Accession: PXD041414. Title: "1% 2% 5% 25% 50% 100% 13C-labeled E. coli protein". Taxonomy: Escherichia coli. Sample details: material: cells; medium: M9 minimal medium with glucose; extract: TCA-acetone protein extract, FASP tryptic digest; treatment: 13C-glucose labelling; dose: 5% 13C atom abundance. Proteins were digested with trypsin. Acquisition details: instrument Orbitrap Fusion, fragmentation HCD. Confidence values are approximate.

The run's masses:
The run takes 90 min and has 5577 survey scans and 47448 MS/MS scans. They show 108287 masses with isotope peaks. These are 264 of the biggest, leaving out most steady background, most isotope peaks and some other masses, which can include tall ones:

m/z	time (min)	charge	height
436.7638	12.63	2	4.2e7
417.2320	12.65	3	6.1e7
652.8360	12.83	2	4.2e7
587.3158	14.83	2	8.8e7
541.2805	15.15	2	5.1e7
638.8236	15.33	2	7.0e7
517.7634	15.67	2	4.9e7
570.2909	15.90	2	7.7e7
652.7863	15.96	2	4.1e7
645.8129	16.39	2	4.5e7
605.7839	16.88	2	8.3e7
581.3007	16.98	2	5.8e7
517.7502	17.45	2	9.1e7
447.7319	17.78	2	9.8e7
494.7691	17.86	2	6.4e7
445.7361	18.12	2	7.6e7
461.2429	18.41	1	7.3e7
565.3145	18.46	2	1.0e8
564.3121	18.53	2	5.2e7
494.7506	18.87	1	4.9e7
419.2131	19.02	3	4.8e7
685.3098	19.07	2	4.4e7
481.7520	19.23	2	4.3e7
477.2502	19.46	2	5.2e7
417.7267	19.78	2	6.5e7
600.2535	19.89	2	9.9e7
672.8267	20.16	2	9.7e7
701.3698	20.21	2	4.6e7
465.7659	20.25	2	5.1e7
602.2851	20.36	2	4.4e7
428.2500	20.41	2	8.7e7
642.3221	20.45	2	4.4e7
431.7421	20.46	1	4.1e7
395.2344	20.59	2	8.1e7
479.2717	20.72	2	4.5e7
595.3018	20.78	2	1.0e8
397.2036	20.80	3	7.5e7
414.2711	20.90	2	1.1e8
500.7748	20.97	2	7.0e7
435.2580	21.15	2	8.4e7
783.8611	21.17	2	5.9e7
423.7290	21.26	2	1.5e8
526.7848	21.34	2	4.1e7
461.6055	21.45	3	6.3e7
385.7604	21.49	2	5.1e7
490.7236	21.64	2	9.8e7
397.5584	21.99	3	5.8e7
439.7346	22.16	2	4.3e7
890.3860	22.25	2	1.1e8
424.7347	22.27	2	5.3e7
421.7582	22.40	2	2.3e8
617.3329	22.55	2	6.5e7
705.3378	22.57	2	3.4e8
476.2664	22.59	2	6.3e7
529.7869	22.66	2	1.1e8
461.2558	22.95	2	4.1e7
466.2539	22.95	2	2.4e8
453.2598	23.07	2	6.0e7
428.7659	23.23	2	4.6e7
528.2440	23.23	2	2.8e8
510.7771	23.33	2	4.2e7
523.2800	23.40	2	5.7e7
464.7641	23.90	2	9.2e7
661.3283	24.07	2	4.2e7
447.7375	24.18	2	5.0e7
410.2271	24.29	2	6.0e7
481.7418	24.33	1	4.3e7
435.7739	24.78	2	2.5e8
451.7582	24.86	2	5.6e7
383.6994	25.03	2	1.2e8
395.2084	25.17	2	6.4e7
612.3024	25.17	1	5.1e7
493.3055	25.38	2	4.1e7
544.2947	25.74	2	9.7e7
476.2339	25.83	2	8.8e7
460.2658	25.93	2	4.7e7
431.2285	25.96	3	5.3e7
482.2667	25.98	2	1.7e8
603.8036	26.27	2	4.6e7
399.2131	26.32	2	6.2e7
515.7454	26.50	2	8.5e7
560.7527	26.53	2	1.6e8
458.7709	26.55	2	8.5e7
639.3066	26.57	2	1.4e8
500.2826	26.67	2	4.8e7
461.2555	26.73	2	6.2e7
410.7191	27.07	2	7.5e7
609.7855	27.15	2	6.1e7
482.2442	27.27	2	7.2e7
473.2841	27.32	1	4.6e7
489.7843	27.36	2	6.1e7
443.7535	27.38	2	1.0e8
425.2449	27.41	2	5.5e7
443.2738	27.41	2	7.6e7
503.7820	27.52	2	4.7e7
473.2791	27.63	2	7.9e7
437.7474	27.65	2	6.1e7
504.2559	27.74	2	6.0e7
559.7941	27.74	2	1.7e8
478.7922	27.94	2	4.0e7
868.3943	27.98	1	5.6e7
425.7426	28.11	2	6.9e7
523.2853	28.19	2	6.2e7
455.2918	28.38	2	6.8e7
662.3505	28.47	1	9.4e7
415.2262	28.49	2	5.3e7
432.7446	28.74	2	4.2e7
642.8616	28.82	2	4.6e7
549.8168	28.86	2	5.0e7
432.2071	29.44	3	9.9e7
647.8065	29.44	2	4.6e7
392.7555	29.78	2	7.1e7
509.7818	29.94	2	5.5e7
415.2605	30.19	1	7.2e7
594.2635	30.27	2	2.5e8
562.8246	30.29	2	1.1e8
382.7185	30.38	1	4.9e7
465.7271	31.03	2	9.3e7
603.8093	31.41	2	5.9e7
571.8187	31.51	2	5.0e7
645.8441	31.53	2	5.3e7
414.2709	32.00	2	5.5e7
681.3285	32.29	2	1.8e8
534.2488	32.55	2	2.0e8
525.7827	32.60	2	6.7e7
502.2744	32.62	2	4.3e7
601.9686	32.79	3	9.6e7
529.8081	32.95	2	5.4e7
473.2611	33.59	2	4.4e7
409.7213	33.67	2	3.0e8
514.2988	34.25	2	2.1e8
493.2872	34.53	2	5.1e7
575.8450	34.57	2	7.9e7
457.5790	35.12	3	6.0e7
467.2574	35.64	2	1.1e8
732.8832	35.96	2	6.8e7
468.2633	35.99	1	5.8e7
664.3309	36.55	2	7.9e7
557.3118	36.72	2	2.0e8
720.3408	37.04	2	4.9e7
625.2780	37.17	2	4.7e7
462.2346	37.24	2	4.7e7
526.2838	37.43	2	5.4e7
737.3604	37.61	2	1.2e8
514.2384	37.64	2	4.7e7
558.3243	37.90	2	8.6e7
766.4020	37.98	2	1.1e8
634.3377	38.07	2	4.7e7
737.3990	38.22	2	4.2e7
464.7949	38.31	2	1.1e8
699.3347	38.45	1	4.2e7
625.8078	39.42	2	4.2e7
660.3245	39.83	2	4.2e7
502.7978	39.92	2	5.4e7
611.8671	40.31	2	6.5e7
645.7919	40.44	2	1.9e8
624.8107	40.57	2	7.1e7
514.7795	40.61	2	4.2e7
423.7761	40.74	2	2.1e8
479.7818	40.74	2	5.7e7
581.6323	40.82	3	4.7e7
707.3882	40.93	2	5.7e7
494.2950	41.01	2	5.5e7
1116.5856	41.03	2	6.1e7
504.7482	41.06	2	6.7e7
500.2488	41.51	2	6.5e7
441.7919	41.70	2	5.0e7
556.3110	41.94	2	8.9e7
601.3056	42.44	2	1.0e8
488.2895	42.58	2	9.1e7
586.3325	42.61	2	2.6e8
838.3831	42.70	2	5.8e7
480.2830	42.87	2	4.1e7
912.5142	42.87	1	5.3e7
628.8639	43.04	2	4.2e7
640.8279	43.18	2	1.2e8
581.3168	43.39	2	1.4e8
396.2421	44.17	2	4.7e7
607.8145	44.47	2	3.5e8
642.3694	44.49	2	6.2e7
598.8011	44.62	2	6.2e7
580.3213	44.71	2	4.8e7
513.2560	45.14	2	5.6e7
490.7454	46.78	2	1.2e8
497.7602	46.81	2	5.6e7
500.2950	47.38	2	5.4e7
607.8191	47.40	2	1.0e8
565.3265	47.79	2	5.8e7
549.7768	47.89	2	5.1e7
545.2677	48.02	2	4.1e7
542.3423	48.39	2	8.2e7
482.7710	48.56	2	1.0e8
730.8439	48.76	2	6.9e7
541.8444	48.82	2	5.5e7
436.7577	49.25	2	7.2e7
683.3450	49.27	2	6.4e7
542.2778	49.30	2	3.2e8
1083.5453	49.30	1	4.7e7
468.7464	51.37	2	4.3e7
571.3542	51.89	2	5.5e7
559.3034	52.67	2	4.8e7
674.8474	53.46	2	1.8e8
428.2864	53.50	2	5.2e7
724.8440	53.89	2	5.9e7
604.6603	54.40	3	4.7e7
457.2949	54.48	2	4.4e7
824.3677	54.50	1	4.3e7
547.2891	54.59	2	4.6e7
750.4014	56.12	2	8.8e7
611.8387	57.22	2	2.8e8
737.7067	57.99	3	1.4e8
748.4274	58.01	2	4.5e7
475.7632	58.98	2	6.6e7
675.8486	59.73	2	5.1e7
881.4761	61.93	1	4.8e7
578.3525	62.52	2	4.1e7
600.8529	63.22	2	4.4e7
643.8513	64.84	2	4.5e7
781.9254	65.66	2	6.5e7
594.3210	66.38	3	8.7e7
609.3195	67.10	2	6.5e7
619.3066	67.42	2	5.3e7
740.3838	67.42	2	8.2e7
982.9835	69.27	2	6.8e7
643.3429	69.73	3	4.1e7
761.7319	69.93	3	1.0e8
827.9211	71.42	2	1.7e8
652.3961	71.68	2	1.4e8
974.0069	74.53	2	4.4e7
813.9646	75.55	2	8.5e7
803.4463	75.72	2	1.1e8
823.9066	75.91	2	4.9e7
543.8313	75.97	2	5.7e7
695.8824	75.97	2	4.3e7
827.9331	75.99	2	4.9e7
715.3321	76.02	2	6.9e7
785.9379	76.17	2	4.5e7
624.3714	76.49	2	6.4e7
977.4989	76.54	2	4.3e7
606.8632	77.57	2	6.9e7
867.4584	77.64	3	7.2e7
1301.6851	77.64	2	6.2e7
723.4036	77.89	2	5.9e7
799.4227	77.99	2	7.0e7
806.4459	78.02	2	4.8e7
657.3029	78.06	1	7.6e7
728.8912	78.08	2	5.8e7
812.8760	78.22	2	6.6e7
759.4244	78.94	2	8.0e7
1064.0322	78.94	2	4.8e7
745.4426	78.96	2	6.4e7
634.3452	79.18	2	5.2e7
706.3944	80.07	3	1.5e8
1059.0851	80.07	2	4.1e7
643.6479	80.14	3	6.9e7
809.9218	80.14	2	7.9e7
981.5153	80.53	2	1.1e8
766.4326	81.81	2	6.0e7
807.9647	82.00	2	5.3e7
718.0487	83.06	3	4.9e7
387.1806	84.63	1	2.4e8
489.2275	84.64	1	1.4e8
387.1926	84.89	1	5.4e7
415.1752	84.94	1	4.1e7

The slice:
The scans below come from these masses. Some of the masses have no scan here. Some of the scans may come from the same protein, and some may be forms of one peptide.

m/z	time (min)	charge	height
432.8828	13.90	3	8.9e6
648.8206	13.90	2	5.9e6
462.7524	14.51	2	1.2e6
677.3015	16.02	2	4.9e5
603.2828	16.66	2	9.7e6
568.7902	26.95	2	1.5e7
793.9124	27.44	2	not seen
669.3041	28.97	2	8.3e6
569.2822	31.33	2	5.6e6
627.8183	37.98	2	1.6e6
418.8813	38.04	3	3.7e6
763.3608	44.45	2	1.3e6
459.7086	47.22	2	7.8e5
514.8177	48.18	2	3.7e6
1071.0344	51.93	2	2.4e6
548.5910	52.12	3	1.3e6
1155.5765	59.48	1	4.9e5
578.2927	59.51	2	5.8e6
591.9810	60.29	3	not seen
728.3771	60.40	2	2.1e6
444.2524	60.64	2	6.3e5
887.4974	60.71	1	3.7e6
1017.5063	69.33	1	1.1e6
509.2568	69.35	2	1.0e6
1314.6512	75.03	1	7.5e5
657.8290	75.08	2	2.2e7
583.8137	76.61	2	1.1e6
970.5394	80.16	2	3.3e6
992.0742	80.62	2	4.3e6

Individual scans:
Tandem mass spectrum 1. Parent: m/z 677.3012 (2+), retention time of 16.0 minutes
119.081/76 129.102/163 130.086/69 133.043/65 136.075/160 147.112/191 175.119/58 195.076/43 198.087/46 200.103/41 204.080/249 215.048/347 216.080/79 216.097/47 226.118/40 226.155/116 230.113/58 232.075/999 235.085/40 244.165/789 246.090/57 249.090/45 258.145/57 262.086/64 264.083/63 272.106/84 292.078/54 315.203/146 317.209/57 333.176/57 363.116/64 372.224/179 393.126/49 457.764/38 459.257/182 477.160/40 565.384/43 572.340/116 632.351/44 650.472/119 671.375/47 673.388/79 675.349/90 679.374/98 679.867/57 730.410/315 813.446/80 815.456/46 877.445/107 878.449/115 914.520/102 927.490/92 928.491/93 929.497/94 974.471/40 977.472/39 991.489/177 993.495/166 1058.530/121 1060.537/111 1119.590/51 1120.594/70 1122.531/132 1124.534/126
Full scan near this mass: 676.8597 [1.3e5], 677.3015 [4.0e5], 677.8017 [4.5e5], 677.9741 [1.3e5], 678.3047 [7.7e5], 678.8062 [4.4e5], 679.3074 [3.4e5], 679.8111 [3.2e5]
Call: AC[Carbamidomethyl]MNM[Oxidation]GTLSGAPK - 99%
Source protein: Anthranilate synthase component 1 (trpE, P00895)
Fragment ions: 232.08: b2+, 244.17: y2+, 730.41: y8+, 204.08: a2+, 147.11: y1+, 459.26: y5+, 372.22: y4+, 991.49: y10+, 129.10: y1-H2O+, 315.20: y3+, 1122.53: y11+, 1058.53: y11-CH4SO+, 226.16: y2-H2O+, 572.34: y6+, 878.45: y9+ isotope, 877.45: y9+, 929.50: y10-CH4SO+ 2nd isotope, 928.49: y10-CH4SO+ isotope, 927.49: y10-CH4SO+, 813.45: y9-CH4SO+, 673.39: y7+, 130.09: y1-NH3+, 133.04: C(cam) immonium, 363.12: b3+, 262.09: internal NM[Oxidation], 264.08: internal C[Carbamidomethyl]M-CO, 258.15: internal LSG, 246.09: internal MN, 292.08: internal C[Carbamidomethyl]M, 393.13: internal MNM[Oxidation], 216.10: internal SGA, 198.09: internal SGA-H2O, 477.16: b4+, 226.12: internal GAP, 974.47: y10-NH3+

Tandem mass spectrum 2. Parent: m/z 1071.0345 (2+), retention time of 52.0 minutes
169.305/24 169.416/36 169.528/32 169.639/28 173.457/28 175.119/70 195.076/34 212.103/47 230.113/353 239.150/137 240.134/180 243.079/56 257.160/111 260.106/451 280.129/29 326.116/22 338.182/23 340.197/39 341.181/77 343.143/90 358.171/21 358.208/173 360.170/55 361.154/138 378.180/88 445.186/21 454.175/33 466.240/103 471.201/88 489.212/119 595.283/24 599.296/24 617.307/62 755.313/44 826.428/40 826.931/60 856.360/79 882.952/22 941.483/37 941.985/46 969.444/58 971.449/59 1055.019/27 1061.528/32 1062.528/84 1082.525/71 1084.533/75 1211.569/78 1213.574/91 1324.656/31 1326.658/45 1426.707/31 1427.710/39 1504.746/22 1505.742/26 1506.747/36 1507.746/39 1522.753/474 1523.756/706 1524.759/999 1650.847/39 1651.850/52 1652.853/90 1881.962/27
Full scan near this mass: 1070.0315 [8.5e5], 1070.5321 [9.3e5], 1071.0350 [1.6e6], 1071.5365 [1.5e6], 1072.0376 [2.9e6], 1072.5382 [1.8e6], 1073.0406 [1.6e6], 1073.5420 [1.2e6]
Call: MQTQKPTLELLTC[Carbamidomethyl]EGAYR as its M+2 isotope - 99%
Source protein: Anthranilate synthase component 1 (trpE, P00895)
Fragment ions: 1524.76: y13+ 2nd isotope, 1523.76: y13+ isotope, 1522.75: y13+, 260.11: b2+, 358.21: internal TQK, 361.15: b3+, 489.21: b4+, 466.24: y4+, 343.14: b3-H2O+, 1652.85: y14+ 2nd isotope, 471.20: b4-H2O+, 856.36: y7+, 1211.57: y10+, 1082.53: y9+, 175.12: y1+, 617.31: b5+, 969.44: y8+, 243.08: b2-NH3+, 1651.85: y14+ isotope, 755.31: y6+, 340.20: internal TQK-H2O, 1650.85: y14+, 1507.75: y13-H2O+ 3rd isotope, 1506.75: y13-H2O+ 2nd isotope, 1324.66: y11+, 1505.74: y13-H2O+ isotope, 599.30: b5-H2O+, 595.28: y5+, 338.18: y2+, 1504.75: y13-H2O+, 358.17: internal QTQ

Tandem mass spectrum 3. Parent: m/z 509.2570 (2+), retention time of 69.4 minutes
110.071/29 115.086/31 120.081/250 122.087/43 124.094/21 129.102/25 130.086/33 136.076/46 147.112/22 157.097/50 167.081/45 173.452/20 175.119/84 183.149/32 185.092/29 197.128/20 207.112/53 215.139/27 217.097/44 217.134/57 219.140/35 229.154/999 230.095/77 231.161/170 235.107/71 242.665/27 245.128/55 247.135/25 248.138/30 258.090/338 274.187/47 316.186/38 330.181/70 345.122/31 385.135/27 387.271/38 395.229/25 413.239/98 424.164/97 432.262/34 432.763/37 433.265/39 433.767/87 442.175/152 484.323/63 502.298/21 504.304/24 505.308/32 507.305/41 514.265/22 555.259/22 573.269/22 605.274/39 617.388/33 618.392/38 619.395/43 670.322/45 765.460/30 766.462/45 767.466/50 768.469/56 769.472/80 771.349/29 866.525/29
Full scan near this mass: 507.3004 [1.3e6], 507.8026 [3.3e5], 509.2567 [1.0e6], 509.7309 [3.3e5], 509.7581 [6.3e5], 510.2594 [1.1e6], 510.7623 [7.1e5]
Call: FSLPC[Carbamidomethyl]PSPL - 99%
Source protein: Anthranilate synthase component 1 (trpE, P00895)
Fragment ions: 229.15: y2+, 258.09: internal PC[Carbamidomethyl], 120.08: F immonium, 442.18: internal PC[Carbamidomethyl]PS, 413.24: y4+, 230.10: internal PC[Carbamidomethyl]-CO, 235.11: b2+, 330.18: b3-H2O+, 207.11: a2+, 157.10: internal PS-CO, 670.32: y6+, 167.08: internal PS-H2O, 217.10: b2-H2O+, 605.27: b5+, 316.19: y3+, 345.12: internal C[Carbamidomethyl]PS, 771.35: b7-H2O+, 185.09: internal PS, 395.23: y4-H2O+, 555.26: y5-H2O+, 573.27: y5+

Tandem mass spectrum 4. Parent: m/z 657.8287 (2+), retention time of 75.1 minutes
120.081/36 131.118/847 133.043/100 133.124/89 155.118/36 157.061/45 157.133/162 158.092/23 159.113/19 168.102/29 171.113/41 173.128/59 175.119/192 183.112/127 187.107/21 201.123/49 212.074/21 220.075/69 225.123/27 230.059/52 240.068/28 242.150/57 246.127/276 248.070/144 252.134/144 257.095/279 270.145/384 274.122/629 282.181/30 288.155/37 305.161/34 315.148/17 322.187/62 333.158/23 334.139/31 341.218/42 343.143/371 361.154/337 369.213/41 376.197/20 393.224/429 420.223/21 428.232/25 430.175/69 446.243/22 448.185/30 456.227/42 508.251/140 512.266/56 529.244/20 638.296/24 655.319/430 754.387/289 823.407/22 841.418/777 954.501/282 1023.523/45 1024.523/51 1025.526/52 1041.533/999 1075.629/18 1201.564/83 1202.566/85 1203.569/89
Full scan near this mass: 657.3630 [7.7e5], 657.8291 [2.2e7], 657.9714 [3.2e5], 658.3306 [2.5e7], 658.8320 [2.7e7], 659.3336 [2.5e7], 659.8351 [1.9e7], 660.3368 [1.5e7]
Call: LC[Carbamidomethyl]SLSVFDAFR - 99%
Source protein: Anthranilate synthase component 1 (trpE, P00895)
Fragment ions: 1041.53: y9+, 841.42: y7+, 274.12: b2+, 655.32: y5+, 393.22: y3+, 270.15: internal SLS-H2O, 343.14: b3-H2O+, 361.15: b3+, 754.39: y6+, 954.50: y8+, 246.13: a2+, 175.12: y1+, 248.07: internal C[Carbamidomethyl]S, 508.25: y4+, 183.11: internal SL-H2O, 133.04: C(cam) immonium, 1203.57: y10+ 2nd isotope, 1202.57: y10+ isotope, 1201.56: y10+, 220.08: internal C[Carbamidomethyl]S-CO, 322.19: y2+, 173.13: internal SL-CO, 512.27: y9-H2O++, 230.06: internal C[Carbamidomethyl]S-H2O, 1025.53: y9-H2O+ 2nd isotope, 1024.52: y9-H2O+ isotope, 201.12: internal SL, 1023.52: y9-H2O+, 456.23: b4-H2O+, 288.16: internal SLS, 120.08: F immonium, 305.16: y2-NH3+, 334.14: internal FDA, 448.19: internal C[Carbamidomethyl]SLS, 638.30: y5-NH3+, 333.16: a3+, 158.09: y1-NH3+, 823.41: y7-H2O+, 187.11: internal SV, 376.20: y3-NH3+, 159.11: internal SV-CO

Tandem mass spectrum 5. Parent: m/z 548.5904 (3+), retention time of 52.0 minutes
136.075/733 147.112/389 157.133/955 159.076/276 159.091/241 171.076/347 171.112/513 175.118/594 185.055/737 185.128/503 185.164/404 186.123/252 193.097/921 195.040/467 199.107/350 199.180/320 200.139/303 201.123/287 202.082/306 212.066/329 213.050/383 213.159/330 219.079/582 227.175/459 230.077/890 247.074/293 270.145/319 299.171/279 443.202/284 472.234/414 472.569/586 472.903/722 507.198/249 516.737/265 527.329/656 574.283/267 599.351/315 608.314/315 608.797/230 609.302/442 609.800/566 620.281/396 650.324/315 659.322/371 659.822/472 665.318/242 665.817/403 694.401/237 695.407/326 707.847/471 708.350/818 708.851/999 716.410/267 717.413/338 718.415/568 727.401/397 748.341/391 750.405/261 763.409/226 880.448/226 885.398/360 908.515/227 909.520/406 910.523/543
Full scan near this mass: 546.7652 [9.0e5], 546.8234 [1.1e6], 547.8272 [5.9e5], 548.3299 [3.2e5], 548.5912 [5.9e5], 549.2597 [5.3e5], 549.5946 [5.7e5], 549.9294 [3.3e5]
Call: DNPTALFHQLC[Carbamidomethyl]GDR - 99%
Source protein: Anthranilate synthase component 1 (trpE, P00895)
Fragment ions: 230.08: b2+, 472.90: y12+++ 2nd isotope, 175.12: y1+, 472.57: y12+++ isotope, 659.82: y11++ isotope, 707.85: y12++, 472.23: y12+++, 620.28: y5+, 748.34: y6+, 213.05: b2-NH3+, 659.32: y11++, 885.40: y7+, 212.07: b2-H2O+, 270.15: internal PTA, 202.08: a2+, 443.20: y7++, 516.74: y8++, 507.20: y4+, 608.80: y10++

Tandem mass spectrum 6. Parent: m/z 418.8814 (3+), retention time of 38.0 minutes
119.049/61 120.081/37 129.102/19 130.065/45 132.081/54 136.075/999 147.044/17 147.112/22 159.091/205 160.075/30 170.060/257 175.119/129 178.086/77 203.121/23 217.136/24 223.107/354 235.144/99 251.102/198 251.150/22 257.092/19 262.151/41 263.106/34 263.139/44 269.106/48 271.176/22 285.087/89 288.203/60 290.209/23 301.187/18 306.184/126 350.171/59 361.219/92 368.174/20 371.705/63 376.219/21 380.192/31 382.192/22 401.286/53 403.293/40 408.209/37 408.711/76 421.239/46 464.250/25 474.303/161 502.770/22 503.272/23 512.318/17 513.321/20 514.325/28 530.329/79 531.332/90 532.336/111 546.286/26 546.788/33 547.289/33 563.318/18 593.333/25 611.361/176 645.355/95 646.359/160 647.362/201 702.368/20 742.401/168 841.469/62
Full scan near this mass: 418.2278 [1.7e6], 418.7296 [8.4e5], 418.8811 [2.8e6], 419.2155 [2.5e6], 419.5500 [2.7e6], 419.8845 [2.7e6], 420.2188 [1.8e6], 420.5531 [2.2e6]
Call: YSYVMHLVSR - 99%
Source protein: Anthranilate synthase component 1 (trpE, P00895)
Fragment ions: 136.08: Y immonium, 223.11: a2+, 251.10: b2+, 611.36: y5+, 742.40: y6+, 474.30: y4+, 175.12: y1+, 306.18: y5++, 235.14: internal YV-CO, 361.22: y3+, 371.71: y6++, 841.47: y7+, 350.17: internal SYV, 269.11: internal MH, 421.24: y7++, 263.14: internal YV, 262.15: y2+, 547.29: y9++ 2nd isotope, 546.79: y9++ isotope, 546.29: y9++, 503.27: y8++ isotope, 251.15: internal HL, 502.77: y8++, 382.19: internal MHL, 368.17: internal VMH
Looks chimeric with: EHIPVLVYGPK, 3+, precursor 417.91. Ions: 147.11: y1+, 301.19: y3+, 380.19: b3+, 464.25: y4+, 563.32: y5+

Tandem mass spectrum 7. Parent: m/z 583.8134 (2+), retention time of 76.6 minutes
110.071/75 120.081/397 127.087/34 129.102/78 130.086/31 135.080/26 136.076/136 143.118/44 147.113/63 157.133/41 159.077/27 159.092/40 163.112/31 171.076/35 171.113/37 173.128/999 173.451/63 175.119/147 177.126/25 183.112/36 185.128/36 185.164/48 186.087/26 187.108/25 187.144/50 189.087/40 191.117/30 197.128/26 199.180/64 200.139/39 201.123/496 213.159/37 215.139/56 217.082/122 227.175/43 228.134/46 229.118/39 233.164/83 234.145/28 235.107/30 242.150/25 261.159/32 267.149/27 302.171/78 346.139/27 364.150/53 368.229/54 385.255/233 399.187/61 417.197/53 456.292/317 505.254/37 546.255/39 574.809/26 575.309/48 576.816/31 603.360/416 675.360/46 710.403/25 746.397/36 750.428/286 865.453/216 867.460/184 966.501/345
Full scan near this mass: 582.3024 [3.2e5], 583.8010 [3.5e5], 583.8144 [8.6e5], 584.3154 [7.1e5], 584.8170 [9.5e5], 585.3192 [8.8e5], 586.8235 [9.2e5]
Call: SLTDFFAPLR - 99%
Source protein: AsmA family protein YicH (yicH, P31433)
Fragment ions: 173.13: a2+, 201.12: b2+, 603.36: y5+, 120.08: F immonium, 966.50: y8+, 456.29: y4+, 750.43: y6+, 385.26: y3+, 865.45: y7+, 175.12: y1+, 217.08: internal TD, 302.17: b3+, 399.19: b4-H2O+, 215.14: internal LT, 368.23: y3-NH3+, 364.15: internal TDF, 417.20: b4+, 187.14: internal LT-CO, 189.09: internal TD-CO, 546.26: b5-H2O+, 183.11: b2-H2O+, 346.14: internal TDF-H2O, 574.81: p-H2O++, 197.13: internal LT-H2O

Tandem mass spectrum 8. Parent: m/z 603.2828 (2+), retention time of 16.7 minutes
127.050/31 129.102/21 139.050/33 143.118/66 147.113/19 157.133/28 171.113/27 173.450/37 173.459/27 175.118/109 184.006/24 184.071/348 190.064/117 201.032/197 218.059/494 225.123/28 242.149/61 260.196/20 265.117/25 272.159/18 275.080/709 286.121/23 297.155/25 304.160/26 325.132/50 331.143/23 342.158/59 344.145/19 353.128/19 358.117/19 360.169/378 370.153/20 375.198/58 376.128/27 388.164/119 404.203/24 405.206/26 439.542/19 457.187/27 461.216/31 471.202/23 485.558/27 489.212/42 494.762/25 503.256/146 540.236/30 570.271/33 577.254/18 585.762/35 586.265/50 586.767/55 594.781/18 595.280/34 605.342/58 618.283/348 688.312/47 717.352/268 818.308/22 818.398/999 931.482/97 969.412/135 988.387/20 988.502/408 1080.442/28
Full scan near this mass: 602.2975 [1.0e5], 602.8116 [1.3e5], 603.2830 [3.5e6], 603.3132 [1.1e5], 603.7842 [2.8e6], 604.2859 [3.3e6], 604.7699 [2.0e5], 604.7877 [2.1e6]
Call: GC[Carbamidomethyl]GITVDQAER - 99%
Source protein: Glycine--tRNA ligase beta subunit (glyS, P00961)
Fragment ions: 818.40: y7+, 275.08: b3+, 218.06: b2+, 988.50: y9+, 360.17: a4+, 618.28: y5+, 717.35: y6+, 503.26: y4+, 388.16: b4+, 190.06: a2+, 175.12: y1+, 931.48: y8+, 143.12: internal GI-CO, 375.20: y3+, 489.21: b5+, 570.27: b6-H2O+, 461.22: a5+, 171.11: internal GI, 304.16: y2+, 471.20: b5-H2O+, 331.14: internal C[Carbamidomethyl]GI, 370.15: b4-H2O+, 272.16: internal GIT

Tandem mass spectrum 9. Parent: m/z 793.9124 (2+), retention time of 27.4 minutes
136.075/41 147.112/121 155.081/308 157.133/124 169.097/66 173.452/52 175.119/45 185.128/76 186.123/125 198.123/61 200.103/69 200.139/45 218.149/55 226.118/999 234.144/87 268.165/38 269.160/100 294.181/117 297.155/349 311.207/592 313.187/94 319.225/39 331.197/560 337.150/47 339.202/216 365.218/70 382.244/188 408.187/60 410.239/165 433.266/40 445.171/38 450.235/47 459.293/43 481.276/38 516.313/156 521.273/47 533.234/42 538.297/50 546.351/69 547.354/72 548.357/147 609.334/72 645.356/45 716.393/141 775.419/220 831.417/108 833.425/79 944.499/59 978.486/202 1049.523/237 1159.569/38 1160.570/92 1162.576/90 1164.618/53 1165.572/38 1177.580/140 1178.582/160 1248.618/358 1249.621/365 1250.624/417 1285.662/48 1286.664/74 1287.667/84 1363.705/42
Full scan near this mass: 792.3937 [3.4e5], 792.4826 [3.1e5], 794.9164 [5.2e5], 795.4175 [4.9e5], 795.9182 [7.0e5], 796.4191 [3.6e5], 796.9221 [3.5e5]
Call: GPAIAQAFDAEGKPSK - 99%
Source protein: Glycine--tRNA ligase beta subunit (glyS, P00961)
Fragment ions: 226.12: b3+, 311.21: a4+, 331.20: y3+, 1250.62: y12+ 2nd isotope, 1249.62: y12+ isotope, 1248.62: y12+, 155.08: b2+, 1049.52: y10+, 339.20: b4+, 978.49: y9+, 382.24: a5+, 410.24: b5+, 1178.58: y11+ isotope, 516.31: y5+, 716.39: y7+, 1177.58: y11+, 186.12: internal GK, 157.13: internal AI-CO, 147.11: y1+, 831.42: y8+, 313.19: y3-H2O+, 234.14: y2+, 185.13: internal AI, 609.33: b7+, 200.10: internal AQ, 169.10: internal PA, 198.12: a3+, 538.30: b6+, 521.27: b6-NH3+, 645.36: y6+, 459.29: y4+, 481.28: internal PAIAQ, 1159.57: y11-H2O+

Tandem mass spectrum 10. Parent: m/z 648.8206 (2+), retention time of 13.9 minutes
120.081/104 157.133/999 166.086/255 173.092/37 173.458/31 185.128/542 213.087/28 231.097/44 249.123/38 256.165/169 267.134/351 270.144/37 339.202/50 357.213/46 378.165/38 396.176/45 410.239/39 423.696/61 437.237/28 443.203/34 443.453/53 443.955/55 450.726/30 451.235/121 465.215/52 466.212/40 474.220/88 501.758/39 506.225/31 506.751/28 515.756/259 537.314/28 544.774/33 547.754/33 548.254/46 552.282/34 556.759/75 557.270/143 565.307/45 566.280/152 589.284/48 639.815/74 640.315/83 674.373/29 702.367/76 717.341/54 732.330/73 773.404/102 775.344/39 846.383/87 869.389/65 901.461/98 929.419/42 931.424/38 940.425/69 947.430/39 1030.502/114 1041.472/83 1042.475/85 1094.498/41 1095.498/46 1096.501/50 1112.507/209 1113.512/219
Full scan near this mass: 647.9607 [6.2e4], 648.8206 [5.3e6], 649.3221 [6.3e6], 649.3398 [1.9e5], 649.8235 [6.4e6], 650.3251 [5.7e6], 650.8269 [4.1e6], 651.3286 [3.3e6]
Call: AIATAHHAQETF - 99%
Source protein: Anthranilate synthase component 1 (trpE, P00895)
Fragment ions: 157.13: a2+, 185.13: b2+, 267.13: y2+, 515.76: b10++, 166.09: y1+, 1113.51: y10+ isotope, 1112.51: y10+, 256.17: b3+, 566.28: b11++, 557.27: b11-H2O++, 451.24: b9++, 1030.50: b10+, 120.08: F immonium, 773.40: b8+, 901.46: b9+, 474.22: internal HHAQ, 1042.48: y9+ isotope, 640.32: p-H2O++ isotope, 1041.47: y9+, 702.37: b7+, 556.76: y10++, 639.82: p-H2O++, 732.33: y6+, 940.43: y8+, 869.39: y7+, 339.20: b4-H2O+, 1096.50: y10-H2O+ 2nd isotope, 357.21: b4+, 1095.50: y10-H2O+ isotope, 565.31: b6+, 396.18: y3+, 231.10: internal ET, 1094.50: y10-H2O+, 410.24: b5-H2O+, 378.17: y3-H2O+, 249.12: y2-H2O+, 173.09: internal AT, 547.75: y10-H2O++, 506.23: y4-H2O+, 674.37: a7+, 506.75: b10-H2O++, 537.31: a6+, 213.09: internal ET-H2O

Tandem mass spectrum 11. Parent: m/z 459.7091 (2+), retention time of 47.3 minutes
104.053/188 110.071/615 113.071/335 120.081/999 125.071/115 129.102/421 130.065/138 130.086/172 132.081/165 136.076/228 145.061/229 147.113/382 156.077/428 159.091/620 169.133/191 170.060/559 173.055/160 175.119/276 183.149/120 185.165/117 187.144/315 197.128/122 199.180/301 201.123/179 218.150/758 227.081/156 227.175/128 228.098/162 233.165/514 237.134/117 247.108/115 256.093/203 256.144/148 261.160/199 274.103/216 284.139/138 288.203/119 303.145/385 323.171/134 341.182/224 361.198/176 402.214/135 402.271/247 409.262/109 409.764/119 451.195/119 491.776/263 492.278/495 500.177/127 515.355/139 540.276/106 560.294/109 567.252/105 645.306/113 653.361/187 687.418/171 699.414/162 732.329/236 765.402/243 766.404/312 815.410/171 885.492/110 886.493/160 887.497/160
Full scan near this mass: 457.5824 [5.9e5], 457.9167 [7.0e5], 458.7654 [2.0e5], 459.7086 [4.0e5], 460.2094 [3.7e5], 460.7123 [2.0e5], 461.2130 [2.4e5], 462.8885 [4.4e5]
Call: WGASDVHF - 60%
Source protein: Glycine--tRNA ligase beta subunit (glyS, P00961), if the peptide is right
Fragment ions: 120.08: F immonium, 159.09: W immonium, 110.07: H immonium, 303.15: y2+, 732.33: y7+, 274.10: internal ASD, 256.09: internal ASD-H2O, 402.21: y3+, 451.20: p-NH3++

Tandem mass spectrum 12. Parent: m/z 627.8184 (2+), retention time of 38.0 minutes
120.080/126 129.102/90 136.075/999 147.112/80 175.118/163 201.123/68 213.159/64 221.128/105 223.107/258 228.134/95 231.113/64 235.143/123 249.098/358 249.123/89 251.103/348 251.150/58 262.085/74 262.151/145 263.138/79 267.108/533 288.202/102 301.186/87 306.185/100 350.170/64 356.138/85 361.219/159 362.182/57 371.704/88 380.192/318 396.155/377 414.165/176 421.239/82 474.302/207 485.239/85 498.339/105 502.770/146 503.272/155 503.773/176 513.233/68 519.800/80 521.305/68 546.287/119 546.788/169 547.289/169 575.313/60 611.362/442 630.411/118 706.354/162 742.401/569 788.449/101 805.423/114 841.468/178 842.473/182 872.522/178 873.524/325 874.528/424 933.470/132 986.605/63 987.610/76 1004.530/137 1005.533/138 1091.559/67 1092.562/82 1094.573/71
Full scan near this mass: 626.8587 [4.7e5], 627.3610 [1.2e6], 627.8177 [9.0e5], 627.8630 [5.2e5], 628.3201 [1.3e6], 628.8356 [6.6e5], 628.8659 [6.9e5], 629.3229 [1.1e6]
Same neutral mass as scan 6, at another charge and at about the same time. The peaks in common include that scan's y5+, y5++, y6+, y6++, y7+, y7++, y8++ and y9++.
Call: YSYVMHLVSR - 99%
Source protein: Anthranilate synthase component 1 (trpE, P00895)
Fragment ions: 136.08: Y immonium, 742.40: y6+, 611.36: y5+, 396.16: b3-H2O+, 251.10: b2+, 223.11: a2+, 474.30: y4+, 842.47: y7+ isotope, 841.47: y7+, 414.17: b3+, 503.77: y8++ 2nd isotope, 175.12: y1+, 361.22: y3+, 503.27: y8++ isotope, 502.77: y8++, 262.15: y2+, 1005.53: y8+ isotope, 1004.53: y8+, 235.14: internal YV-CO, 546.29: y9++, 306.19: y5++, 371.70: y6++, 485.24: a4+, 421.24: y7++, 1092.56: y9+ isotope, 263.14: internal YV, 513.23: b4+, 1091.56: y9+, 213.16: internal LV, 350.17: internal SYV, 251.15: internal HL

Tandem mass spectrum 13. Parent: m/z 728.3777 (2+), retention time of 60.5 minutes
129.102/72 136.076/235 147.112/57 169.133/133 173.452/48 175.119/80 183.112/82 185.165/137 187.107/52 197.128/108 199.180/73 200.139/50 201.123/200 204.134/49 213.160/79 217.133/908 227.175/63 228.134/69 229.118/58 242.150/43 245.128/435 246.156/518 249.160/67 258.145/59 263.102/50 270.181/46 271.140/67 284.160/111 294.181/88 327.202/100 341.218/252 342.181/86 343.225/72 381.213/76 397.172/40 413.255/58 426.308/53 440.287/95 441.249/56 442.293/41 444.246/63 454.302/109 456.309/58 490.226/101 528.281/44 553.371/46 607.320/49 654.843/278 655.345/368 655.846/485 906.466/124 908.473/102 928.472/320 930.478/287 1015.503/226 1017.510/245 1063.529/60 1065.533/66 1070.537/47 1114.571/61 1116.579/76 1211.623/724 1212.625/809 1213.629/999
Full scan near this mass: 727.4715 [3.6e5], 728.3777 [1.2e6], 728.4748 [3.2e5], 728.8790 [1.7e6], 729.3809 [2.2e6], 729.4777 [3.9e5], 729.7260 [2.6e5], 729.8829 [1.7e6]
Call: FPPVSPLLDEDAR - 99%
Source protein: Anthranilate synthase component 1 (trpE, P00895)
Fragment ions: 1213.63: y11+ 2nd isotope, 217.13: a2+, 1212.63: y11+ isotope, 1211.62: y11+, 246.16: y2+, 655.85: y12++ 2nd isotope, 245.13: b2+, 655.35: y12++ isotope, 928.47: y8+, 654.84: y12++, 1015.50: y9+, 284.16: internal PVS, 490.23: y4+, 294.18: internal PPV, 342.18: b3+, 175.12: y1+, 381.21: internal PPVS, 1114.57: y10+, 413.26: a4+, 441.25: b4+, 607.32: b6-H2O+, 528.28: b5+

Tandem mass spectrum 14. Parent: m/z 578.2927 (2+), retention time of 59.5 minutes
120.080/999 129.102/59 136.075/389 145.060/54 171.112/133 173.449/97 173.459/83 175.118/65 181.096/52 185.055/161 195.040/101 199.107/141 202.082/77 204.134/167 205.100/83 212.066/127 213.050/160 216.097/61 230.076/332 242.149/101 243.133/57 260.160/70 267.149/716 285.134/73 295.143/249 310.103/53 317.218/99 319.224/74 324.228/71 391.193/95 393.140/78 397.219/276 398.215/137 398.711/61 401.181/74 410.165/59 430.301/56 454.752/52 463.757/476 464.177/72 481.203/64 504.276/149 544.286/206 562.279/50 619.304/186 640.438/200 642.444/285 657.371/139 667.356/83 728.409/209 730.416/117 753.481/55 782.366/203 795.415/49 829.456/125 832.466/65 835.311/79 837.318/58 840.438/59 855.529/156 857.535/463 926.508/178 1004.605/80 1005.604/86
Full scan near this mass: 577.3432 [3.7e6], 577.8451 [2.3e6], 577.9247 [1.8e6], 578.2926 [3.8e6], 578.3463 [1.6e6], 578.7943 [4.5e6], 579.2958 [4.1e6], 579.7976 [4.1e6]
Relative to scan 5, the neutral mass is about 488.18 Da lighter. The peaks in common include scan 5's b2+. Moved by the same mass, divided by the ion's charge: scan 5's y6+ to 260.16 (y2+ here), y7+ to 397.22 (y3+ here), y12++ to 463.76 (y8++ here).
Call: DNPTALFHQL - 99%
Source protein: Anthranilate synthase component 1 (trpE, P00895)
Fragment ions: 120.08: F immonium, 463.76: y8++, 230.08: b2+, 397.22: y3+, 728.41: y6+, 544.29: y4+, 926.51: y8+, 213.05: b2-NH3+, 657.37: y5+, 398.22: internal LFH, 212.07: b2-H2O+, 829.46: y7+, 242.15: y2-H2O+, 667.36: internal PTALFH, 202.08: a2+, 260.16: y2+, 481.20: b5-H2O+, 410.17: b4-H2O+, 243.13: y2-NH3+, 310.10: b3-NH3+, 454.75: y8-H2O++

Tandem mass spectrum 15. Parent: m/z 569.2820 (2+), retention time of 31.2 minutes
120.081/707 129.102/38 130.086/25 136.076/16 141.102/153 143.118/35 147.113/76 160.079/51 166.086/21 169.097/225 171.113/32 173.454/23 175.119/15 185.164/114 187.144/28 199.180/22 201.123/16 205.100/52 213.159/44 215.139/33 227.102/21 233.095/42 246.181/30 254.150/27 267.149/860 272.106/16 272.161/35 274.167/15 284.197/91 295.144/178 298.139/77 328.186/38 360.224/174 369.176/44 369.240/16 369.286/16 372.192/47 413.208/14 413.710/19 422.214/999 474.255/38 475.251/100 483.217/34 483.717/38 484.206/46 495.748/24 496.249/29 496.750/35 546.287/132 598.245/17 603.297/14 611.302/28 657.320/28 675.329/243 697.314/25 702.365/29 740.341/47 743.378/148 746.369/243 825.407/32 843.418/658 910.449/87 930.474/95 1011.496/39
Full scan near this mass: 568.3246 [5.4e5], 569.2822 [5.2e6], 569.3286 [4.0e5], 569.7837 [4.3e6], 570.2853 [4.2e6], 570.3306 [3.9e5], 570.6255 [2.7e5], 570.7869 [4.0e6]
Call: FFPAEAN[Deamidated]GGVK - 99%
Source protein: KHG/KDPG aldolase (eda, P0A957)
Fragment ions: 422.21: y9++, 267.15: a2+, 120.08: F immonium, 843.42: y9+, 746.37: y8+, 675.33: y7+, 169.10: internal PA, 295.14: b2+, 360.22: y4+, 141.10: internal PA-CO, 546.29: y6+, 475.25: y5+, 298.14: internal PAE, 147.11: y1+, 484.21: internal PAEAN[Deamidated], 369.18: internal PAEA, 129.10: y1-H2O+, 496.75: y10++ 2nd isotope, 825.41: y9-H2O+, 246.18: y2+, 496.25: y10++ isotope, 657.32: y7-H2O+, 130.09: y1-NH3+, 495.75: y10++, 413.21: y9-H2O++

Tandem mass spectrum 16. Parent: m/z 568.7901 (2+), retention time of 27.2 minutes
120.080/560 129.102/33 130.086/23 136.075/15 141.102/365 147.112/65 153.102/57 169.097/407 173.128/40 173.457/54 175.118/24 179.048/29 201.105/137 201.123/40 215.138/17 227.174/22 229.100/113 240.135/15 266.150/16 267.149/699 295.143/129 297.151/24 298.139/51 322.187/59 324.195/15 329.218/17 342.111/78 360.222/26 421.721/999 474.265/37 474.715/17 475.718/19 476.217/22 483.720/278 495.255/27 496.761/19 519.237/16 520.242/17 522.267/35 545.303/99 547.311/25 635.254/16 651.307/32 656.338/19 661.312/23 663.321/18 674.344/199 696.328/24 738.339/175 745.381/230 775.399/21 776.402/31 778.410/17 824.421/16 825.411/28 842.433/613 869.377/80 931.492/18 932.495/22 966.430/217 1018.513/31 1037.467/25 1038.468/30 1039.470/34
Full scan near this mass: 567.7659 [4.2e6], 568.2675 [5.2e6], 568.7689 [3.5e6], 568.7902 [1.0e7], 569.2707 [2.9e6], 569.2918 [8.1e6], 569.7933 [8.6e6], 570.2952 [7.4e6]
Compared with scan 15, this peptide measures about 0.98 Da lighter. Shared peaks include scan 15's b2+, y1+ and y4+. Moved by the same mass: scan 15's y5+ to 474.27, y6+ to 545.30, y7+ to 674.34, y8+ to 745.38, y9+ to 842.43.
Call: FFPAEANGGVK - 99%
Source protein: KHG/KDPG aldolase (eda, P0A957)
Fragment ions: 421.72: y9++, 267.15: a2+, 842.43: y9+, 120.08: F immonium, 169.10: internal PA, 141.10: internal PA-CO, 745.38: y8+, 674.34: y7+, 295.14: b2+, 545.30: y6+, 147.11: y1+, 298.14: internal PAE, 474.27: y5+, 129.10: y1-H2O+, 825.41: y9-NH3+, 495.26: y10++, 360.22: y4+, 130.09: y1-NH3+, 656.34: y7-H2O+, 824.42: y9-H2O+

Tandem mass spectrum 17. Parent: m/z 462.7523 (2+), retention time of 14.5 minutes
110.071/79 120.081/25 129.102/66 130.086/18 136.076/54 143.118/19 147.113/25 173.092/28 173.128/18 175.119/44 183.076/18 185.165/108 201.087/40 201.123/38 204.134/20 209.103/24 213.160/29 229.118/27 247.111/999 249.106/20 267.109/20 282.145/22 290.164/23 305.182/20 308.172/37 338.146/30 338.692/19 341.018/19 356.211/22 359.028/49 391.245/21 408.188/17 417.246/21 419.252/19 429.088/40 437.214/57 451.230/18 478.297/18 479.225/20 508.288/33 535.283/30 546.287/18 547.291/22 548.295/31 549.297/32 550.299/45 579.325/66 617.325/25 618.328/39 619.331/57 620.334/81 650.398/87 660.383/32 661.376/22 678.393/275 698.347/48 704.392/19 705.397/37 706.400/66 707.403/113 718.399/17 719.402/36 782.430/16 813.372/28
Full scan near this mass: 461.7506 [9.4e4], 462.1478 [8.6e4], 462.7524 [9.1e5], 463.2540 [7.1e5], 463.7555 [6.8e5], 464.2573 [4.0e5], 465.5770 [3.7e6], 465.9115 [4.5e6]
Call: none found

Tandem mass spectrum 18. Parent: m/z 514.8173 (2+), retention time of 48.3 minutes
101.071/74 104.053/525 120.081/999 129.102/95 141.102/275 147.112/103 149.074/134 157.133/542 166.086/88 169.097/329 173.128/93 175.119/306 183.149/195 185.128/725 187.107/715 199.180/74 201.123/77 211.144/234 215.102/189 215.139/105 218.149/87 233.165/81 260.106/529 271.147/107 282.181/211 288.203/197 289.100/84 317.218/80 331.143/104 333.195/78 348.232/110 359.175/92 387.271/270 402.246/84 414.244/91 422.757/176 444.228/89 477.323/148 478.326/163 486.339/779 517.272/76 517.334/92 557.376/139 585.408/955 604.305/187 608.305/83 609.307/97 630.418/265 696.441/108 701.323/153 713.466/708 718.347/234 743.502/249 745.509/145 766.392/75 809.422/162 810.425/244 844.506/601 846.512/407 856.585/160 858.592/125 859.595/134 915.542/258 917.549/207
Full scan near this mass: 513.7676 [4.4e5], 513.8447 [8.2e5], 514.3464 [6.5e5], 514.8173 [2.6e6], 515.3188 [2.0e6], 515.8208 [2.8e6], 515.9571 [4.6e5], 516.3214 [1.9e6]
Call: LAMQVVVLR - 99%
Source protein: Glycine--tRNA ligase beta subunit (glyS, P00961)
Fragment ions: 585.41: y5+, 486.34: y4+, 185.13: b2+, 713.47: y6+, 844.51: y7+, 157.13: a2+, 260.11: internal MQ, 104.05: M immonium, 175.12: y1+, 387.27: y3+, 915.54: y8+, 288.20: y2+, 422.76: y7++, 696.44: y6-NH3+, 331.14: internal AMQ, 359.18: internal MQV, 414.24: y7-NH3++, 444.23: b4+, 101.07: Q immonium

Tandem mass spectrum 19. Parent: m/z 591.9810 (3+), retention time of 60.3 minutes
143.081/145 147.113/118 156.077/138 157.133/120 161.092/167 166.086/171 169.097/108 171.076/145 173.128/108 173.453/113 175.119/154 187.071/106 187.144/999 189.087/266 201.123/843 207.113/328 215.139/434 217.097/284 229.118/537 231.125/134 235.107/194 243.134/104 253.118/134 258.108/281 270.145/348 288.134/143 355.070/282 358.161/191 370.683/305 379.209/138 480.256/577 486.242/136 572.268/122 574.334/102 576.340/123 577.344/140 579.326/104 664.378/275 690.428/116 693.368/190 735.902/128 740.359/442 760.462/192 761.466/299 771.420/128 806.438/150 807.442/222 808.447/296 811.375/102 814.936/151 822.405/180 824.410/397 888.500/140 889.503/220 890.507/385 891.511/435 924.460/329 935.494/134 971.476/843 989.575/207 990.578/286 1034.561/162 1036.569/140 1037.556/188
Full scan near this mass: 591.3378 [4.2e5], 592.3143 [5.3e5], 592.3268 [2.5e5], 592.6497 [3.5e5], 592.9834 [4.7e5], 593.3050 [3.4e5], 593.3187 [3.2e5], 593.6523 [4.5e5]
Call: FSAPSHIVLENVTFGR - 99%
Source protein: AsmA family protein YicH (yicH, P31433)
Fragment ions: 480.26: y4+, 207.11: a2+, 217.10: b2-H2O+, 235.11: b2+, 693.37: y6+, 822.41: y7+, 1034.56: y9+, 175.12: y1+, 288.13: b3-H2O+, 379.21: y3+, 935.49: y8+, 579.33: y5+

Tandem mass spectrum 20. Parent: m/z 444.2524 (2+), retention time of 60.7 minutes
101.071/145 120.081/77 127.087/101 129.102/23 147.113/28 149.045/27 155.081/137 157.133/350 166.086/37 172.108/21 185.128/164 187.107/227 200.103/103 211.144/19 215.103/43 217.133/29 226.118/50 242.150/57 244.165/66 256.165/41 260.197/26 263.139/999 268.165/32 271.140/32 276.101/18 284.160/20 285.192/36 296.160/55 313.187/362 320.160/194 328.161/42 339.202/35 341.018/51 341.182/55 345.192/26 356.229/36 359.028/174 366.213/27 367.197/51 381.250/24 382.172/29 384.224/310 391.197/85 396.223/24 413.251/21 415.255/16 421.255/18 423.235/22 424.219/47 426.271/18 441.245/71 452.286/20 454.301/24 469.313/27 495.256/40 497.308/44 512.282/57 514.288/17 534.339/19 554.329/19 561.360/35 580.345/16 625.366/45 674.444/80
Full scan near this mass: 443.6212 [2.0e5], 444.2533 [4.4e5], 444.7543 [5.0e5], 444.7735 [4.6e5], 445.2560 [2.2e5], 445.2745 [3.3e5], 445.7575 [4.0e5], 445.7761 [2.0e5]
Call: ALQAIAGPF - 99%
Source protein: KHG/KDPG aldolase (eda, P0A957)
Fragment ions: 263.14: y2+, 313.19: b3+, 157.13: a2+, 384.22: b4+, 320.16: y3+, 185.13: b2+, 101.07: Q immonium, 155.08: internal GP, 200.10: internal QA, 127.09: internal GP-CO, 391.20: y4+, 120.08: F immonium, 242.15: internal LQ, 296.16: b3-NH3+, 367.20: b4-NH3+, 226.12: internal AGP, 625.37: b7+, 497.31: b5+, 256.17: internal AIA, 166.09: y1+, 356.23: a4+, 285.19: a3+, 339.20: internal IAGP, 469.31: a5+, 366.21: b4-H2O+, 172.11: internal QA-CO, 426.27: internal LQAI

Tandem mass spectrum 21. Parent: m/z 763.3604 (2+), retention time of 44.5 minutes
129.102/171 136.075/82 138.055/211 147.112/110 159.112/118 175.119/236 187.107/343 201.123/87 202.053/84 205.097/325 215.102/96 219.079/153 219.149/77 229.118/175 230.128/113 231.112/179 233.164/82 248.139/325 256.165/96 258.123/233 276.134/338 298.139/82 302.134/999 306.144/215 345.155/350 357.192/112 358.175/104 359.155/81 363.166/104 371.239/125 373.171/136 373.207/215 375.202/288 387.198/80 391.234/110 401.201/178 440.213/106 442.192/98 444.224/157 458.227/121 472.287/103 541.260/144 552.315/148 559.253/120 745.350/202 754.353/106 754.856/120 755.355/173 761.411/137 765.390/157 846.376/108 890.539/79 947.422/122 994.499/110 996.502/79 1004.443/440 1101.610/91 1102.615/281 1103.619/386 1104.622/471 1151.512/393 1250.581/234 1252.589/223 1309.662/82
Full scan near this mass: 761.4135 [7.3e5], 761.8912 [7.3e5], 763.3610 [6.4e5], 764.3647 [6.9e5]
Call: QFVFGGEC[Carbamidomethyl]ETPVR - 99%
Source protein: Fructokinase (mak, P23917)
Fragment ions: 1004.44: y9+, 1151.51: y10+, 276.13: b2+, 248.14: a2+, 375.20: b3+, 175.12: y1+, 1250.58: y11+, 258.12: b2-H2O+, 755.36: p-H2O++ 2nd isotope, 371.24: y3+, 947.42: y8+, 754.86: p-H2O++ isotope, 357.19: b3-H2O+, 754.35: p-H2O++, 358.18: b3-NH3+, 472.29: y4+

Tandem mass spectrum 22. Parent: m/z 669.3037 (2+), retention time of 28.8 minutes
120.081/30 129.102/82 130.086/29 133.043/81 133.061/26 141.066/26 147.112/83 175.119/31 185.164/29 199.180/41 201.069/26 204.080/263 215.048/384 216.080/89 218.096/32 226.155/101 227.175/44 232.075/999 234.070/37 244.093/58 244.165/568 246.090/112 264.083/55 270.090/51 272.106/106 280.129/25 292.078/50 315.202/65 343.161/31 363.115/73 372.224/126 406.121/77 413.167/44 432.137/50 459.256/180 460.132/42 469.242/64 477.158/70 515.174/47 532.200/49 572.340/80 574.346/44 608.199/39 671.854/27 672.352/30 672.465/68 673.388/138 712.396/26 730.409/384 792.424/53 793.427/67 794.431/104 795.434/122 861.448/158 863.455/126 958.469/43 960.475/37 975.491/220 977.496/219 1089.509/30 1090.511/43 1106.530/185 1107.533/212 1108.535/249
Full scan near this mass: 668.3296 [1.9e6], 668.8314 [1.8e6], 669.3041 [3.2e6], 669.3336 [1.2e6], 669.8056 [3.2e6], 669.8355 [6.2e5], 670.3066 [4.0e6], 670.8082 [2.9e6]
Compared with scan 1, this peptide measures about 15.99 Da lighter. The peaks in common include that scan's y1+, y2+, y3+, y4+, y5+, y6+, y7+ and y8+. Shifted by that mass: scan 1's y9+ to 861.45, y10+ to 975.49, y11+ to 1106.53.
Call: AC[Carbamidomethyl]MNMGTLSGAPK - 99%
Source protein: Anthranilate synthase component 1 (trpE, P00895)
Fragment ions: 232.08: b2+, 244.17: y2+, 730.41: y8+, 204.08: a2+, 1108.54: y11+ 2nd isotope, 975.49: y10+, 1107.53: y11+ isotope, 1106.53: y11+, 459.26: y5+, 861.45: y9+, 673.39: y7+, 372.22: y4+, 246.09: internal MN, 226.16: y2-H2O+, 147.11: y1+, 129.10: y1-H2O+, 133.04: C(cam) immonium, 572.34: y6+, 406.12: internal C[Carbamidomethyl]MN, 363.12: b3+, 477.16: b4+, 315.20: y3+, 264.08: internal C[Carbamidomethyl]M-CO, 292.08: internal C[Carbamidomethyl]M, 958.47: y10-NH3+, 460.13: b4-NH3+, 608.20: b5+, 218.10: internal MN-CO, 1089.51: y11-NH3+, 130.09: y1-NH3+, 712.40: y8-H2O+

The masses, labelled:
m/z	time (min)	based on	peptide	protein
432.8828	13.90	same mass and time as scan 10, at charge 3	AIATAHHAQETF	trpE
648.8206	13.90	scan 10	AIATAHHAQETF	trpE
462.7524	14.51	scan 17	unknown	-
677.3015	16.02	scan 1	AC[Carbamidomethyl]MNM[Oxidation]GTLSGAPK	trpE
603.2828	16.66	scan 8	GC[Carbamidomethyl]GITVDQAER	glyS
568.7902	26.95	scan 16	FFPAEANGGVK	eda
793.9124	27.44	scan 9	GPAIAQAFDAEGKPSK	glyS
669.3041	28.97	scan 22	AC[Carbamidomethyl]MNMGTLSGAPK	trpE
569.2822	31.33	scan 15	FFPAEAN[Deamidated]GGVK	eda
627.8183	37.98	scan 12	YSYVMHLVSR	trpE
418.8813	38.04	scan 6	YSYVMHLVSR	trpE
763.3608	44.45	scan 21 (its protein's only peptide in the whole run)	QFVFGGEC[Carbamidomethyl]ETPVR	mak (rests on one peptide)
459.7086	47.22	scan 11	WGASDVHF (uncertain)	glyS, if the peptide is right
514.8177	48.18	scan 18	LAMQVVVLR	glyS
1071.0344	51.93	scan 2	MQTQKPTLELLTC[Carbamidomethyl]EGAYR as its M+2 isotope	trpE
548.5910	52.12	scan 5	DNPTALFHQLC[Carbamidomethyl]GDR	trpE
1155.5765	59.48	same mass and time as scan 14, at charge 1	DNPTALFHQL	trpE
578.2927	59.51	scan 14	DNPTALFHQL	trpE
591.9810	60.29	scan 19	FSAPSHIVLENVTFGR	yicH
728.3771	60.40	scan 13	FPPVSPLLDEDAR	trpE
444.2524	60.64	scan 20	ALQAIAGPF	eda
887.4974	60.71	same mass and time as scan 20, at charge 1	ALQAIAGPF	eda
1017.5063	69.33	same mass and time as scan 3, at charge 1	FSLPC[Carbamidomethyl]PSPL	trpE
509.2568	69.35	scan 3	FSLPC[Carbamidomethyl]PSPL	trpE
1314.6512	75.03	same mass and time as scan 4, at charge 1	LC[Carbamidomethyl]SLSVFDAFR	trpE
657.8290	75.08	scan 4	LC[Carbamidomethyl]SLSVFDAFR	trpE
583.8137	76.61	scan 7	SLTDFFAPLR	yicH
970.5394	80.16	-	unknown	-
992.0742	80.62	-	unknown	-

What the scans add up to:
- Scans 1, 2, 3, 4, 5, 6, 10, 12, 13, 14 and 22: 9 peptides of Anthranilate synthase component 1 (trpE, P00895). These scans cover residues 1-32, 105-128, 270-278, 393-402, 419-431 and 509-520 of its 520 residues.
- Scans 7 and 19: 2 peptides of AsmA family protein YicH (yicH, P31433). These scans cover residues 56-71 and 237-246 of its 569 residues.
- Scans 8, 9 and 18: 3 peptides of Glycine--tRNA ligase beta subunit (glyS, P00961). These scans cover residues 74-89, 97-107 and 614-622 of its 689 residues. Scan 11 may belong here too.
- Scans 15, 16 and 20: 2 peptides of KHG/KDPG aldolase (eda, P0A957). These scans cover residues 134-153 of its 213 residues.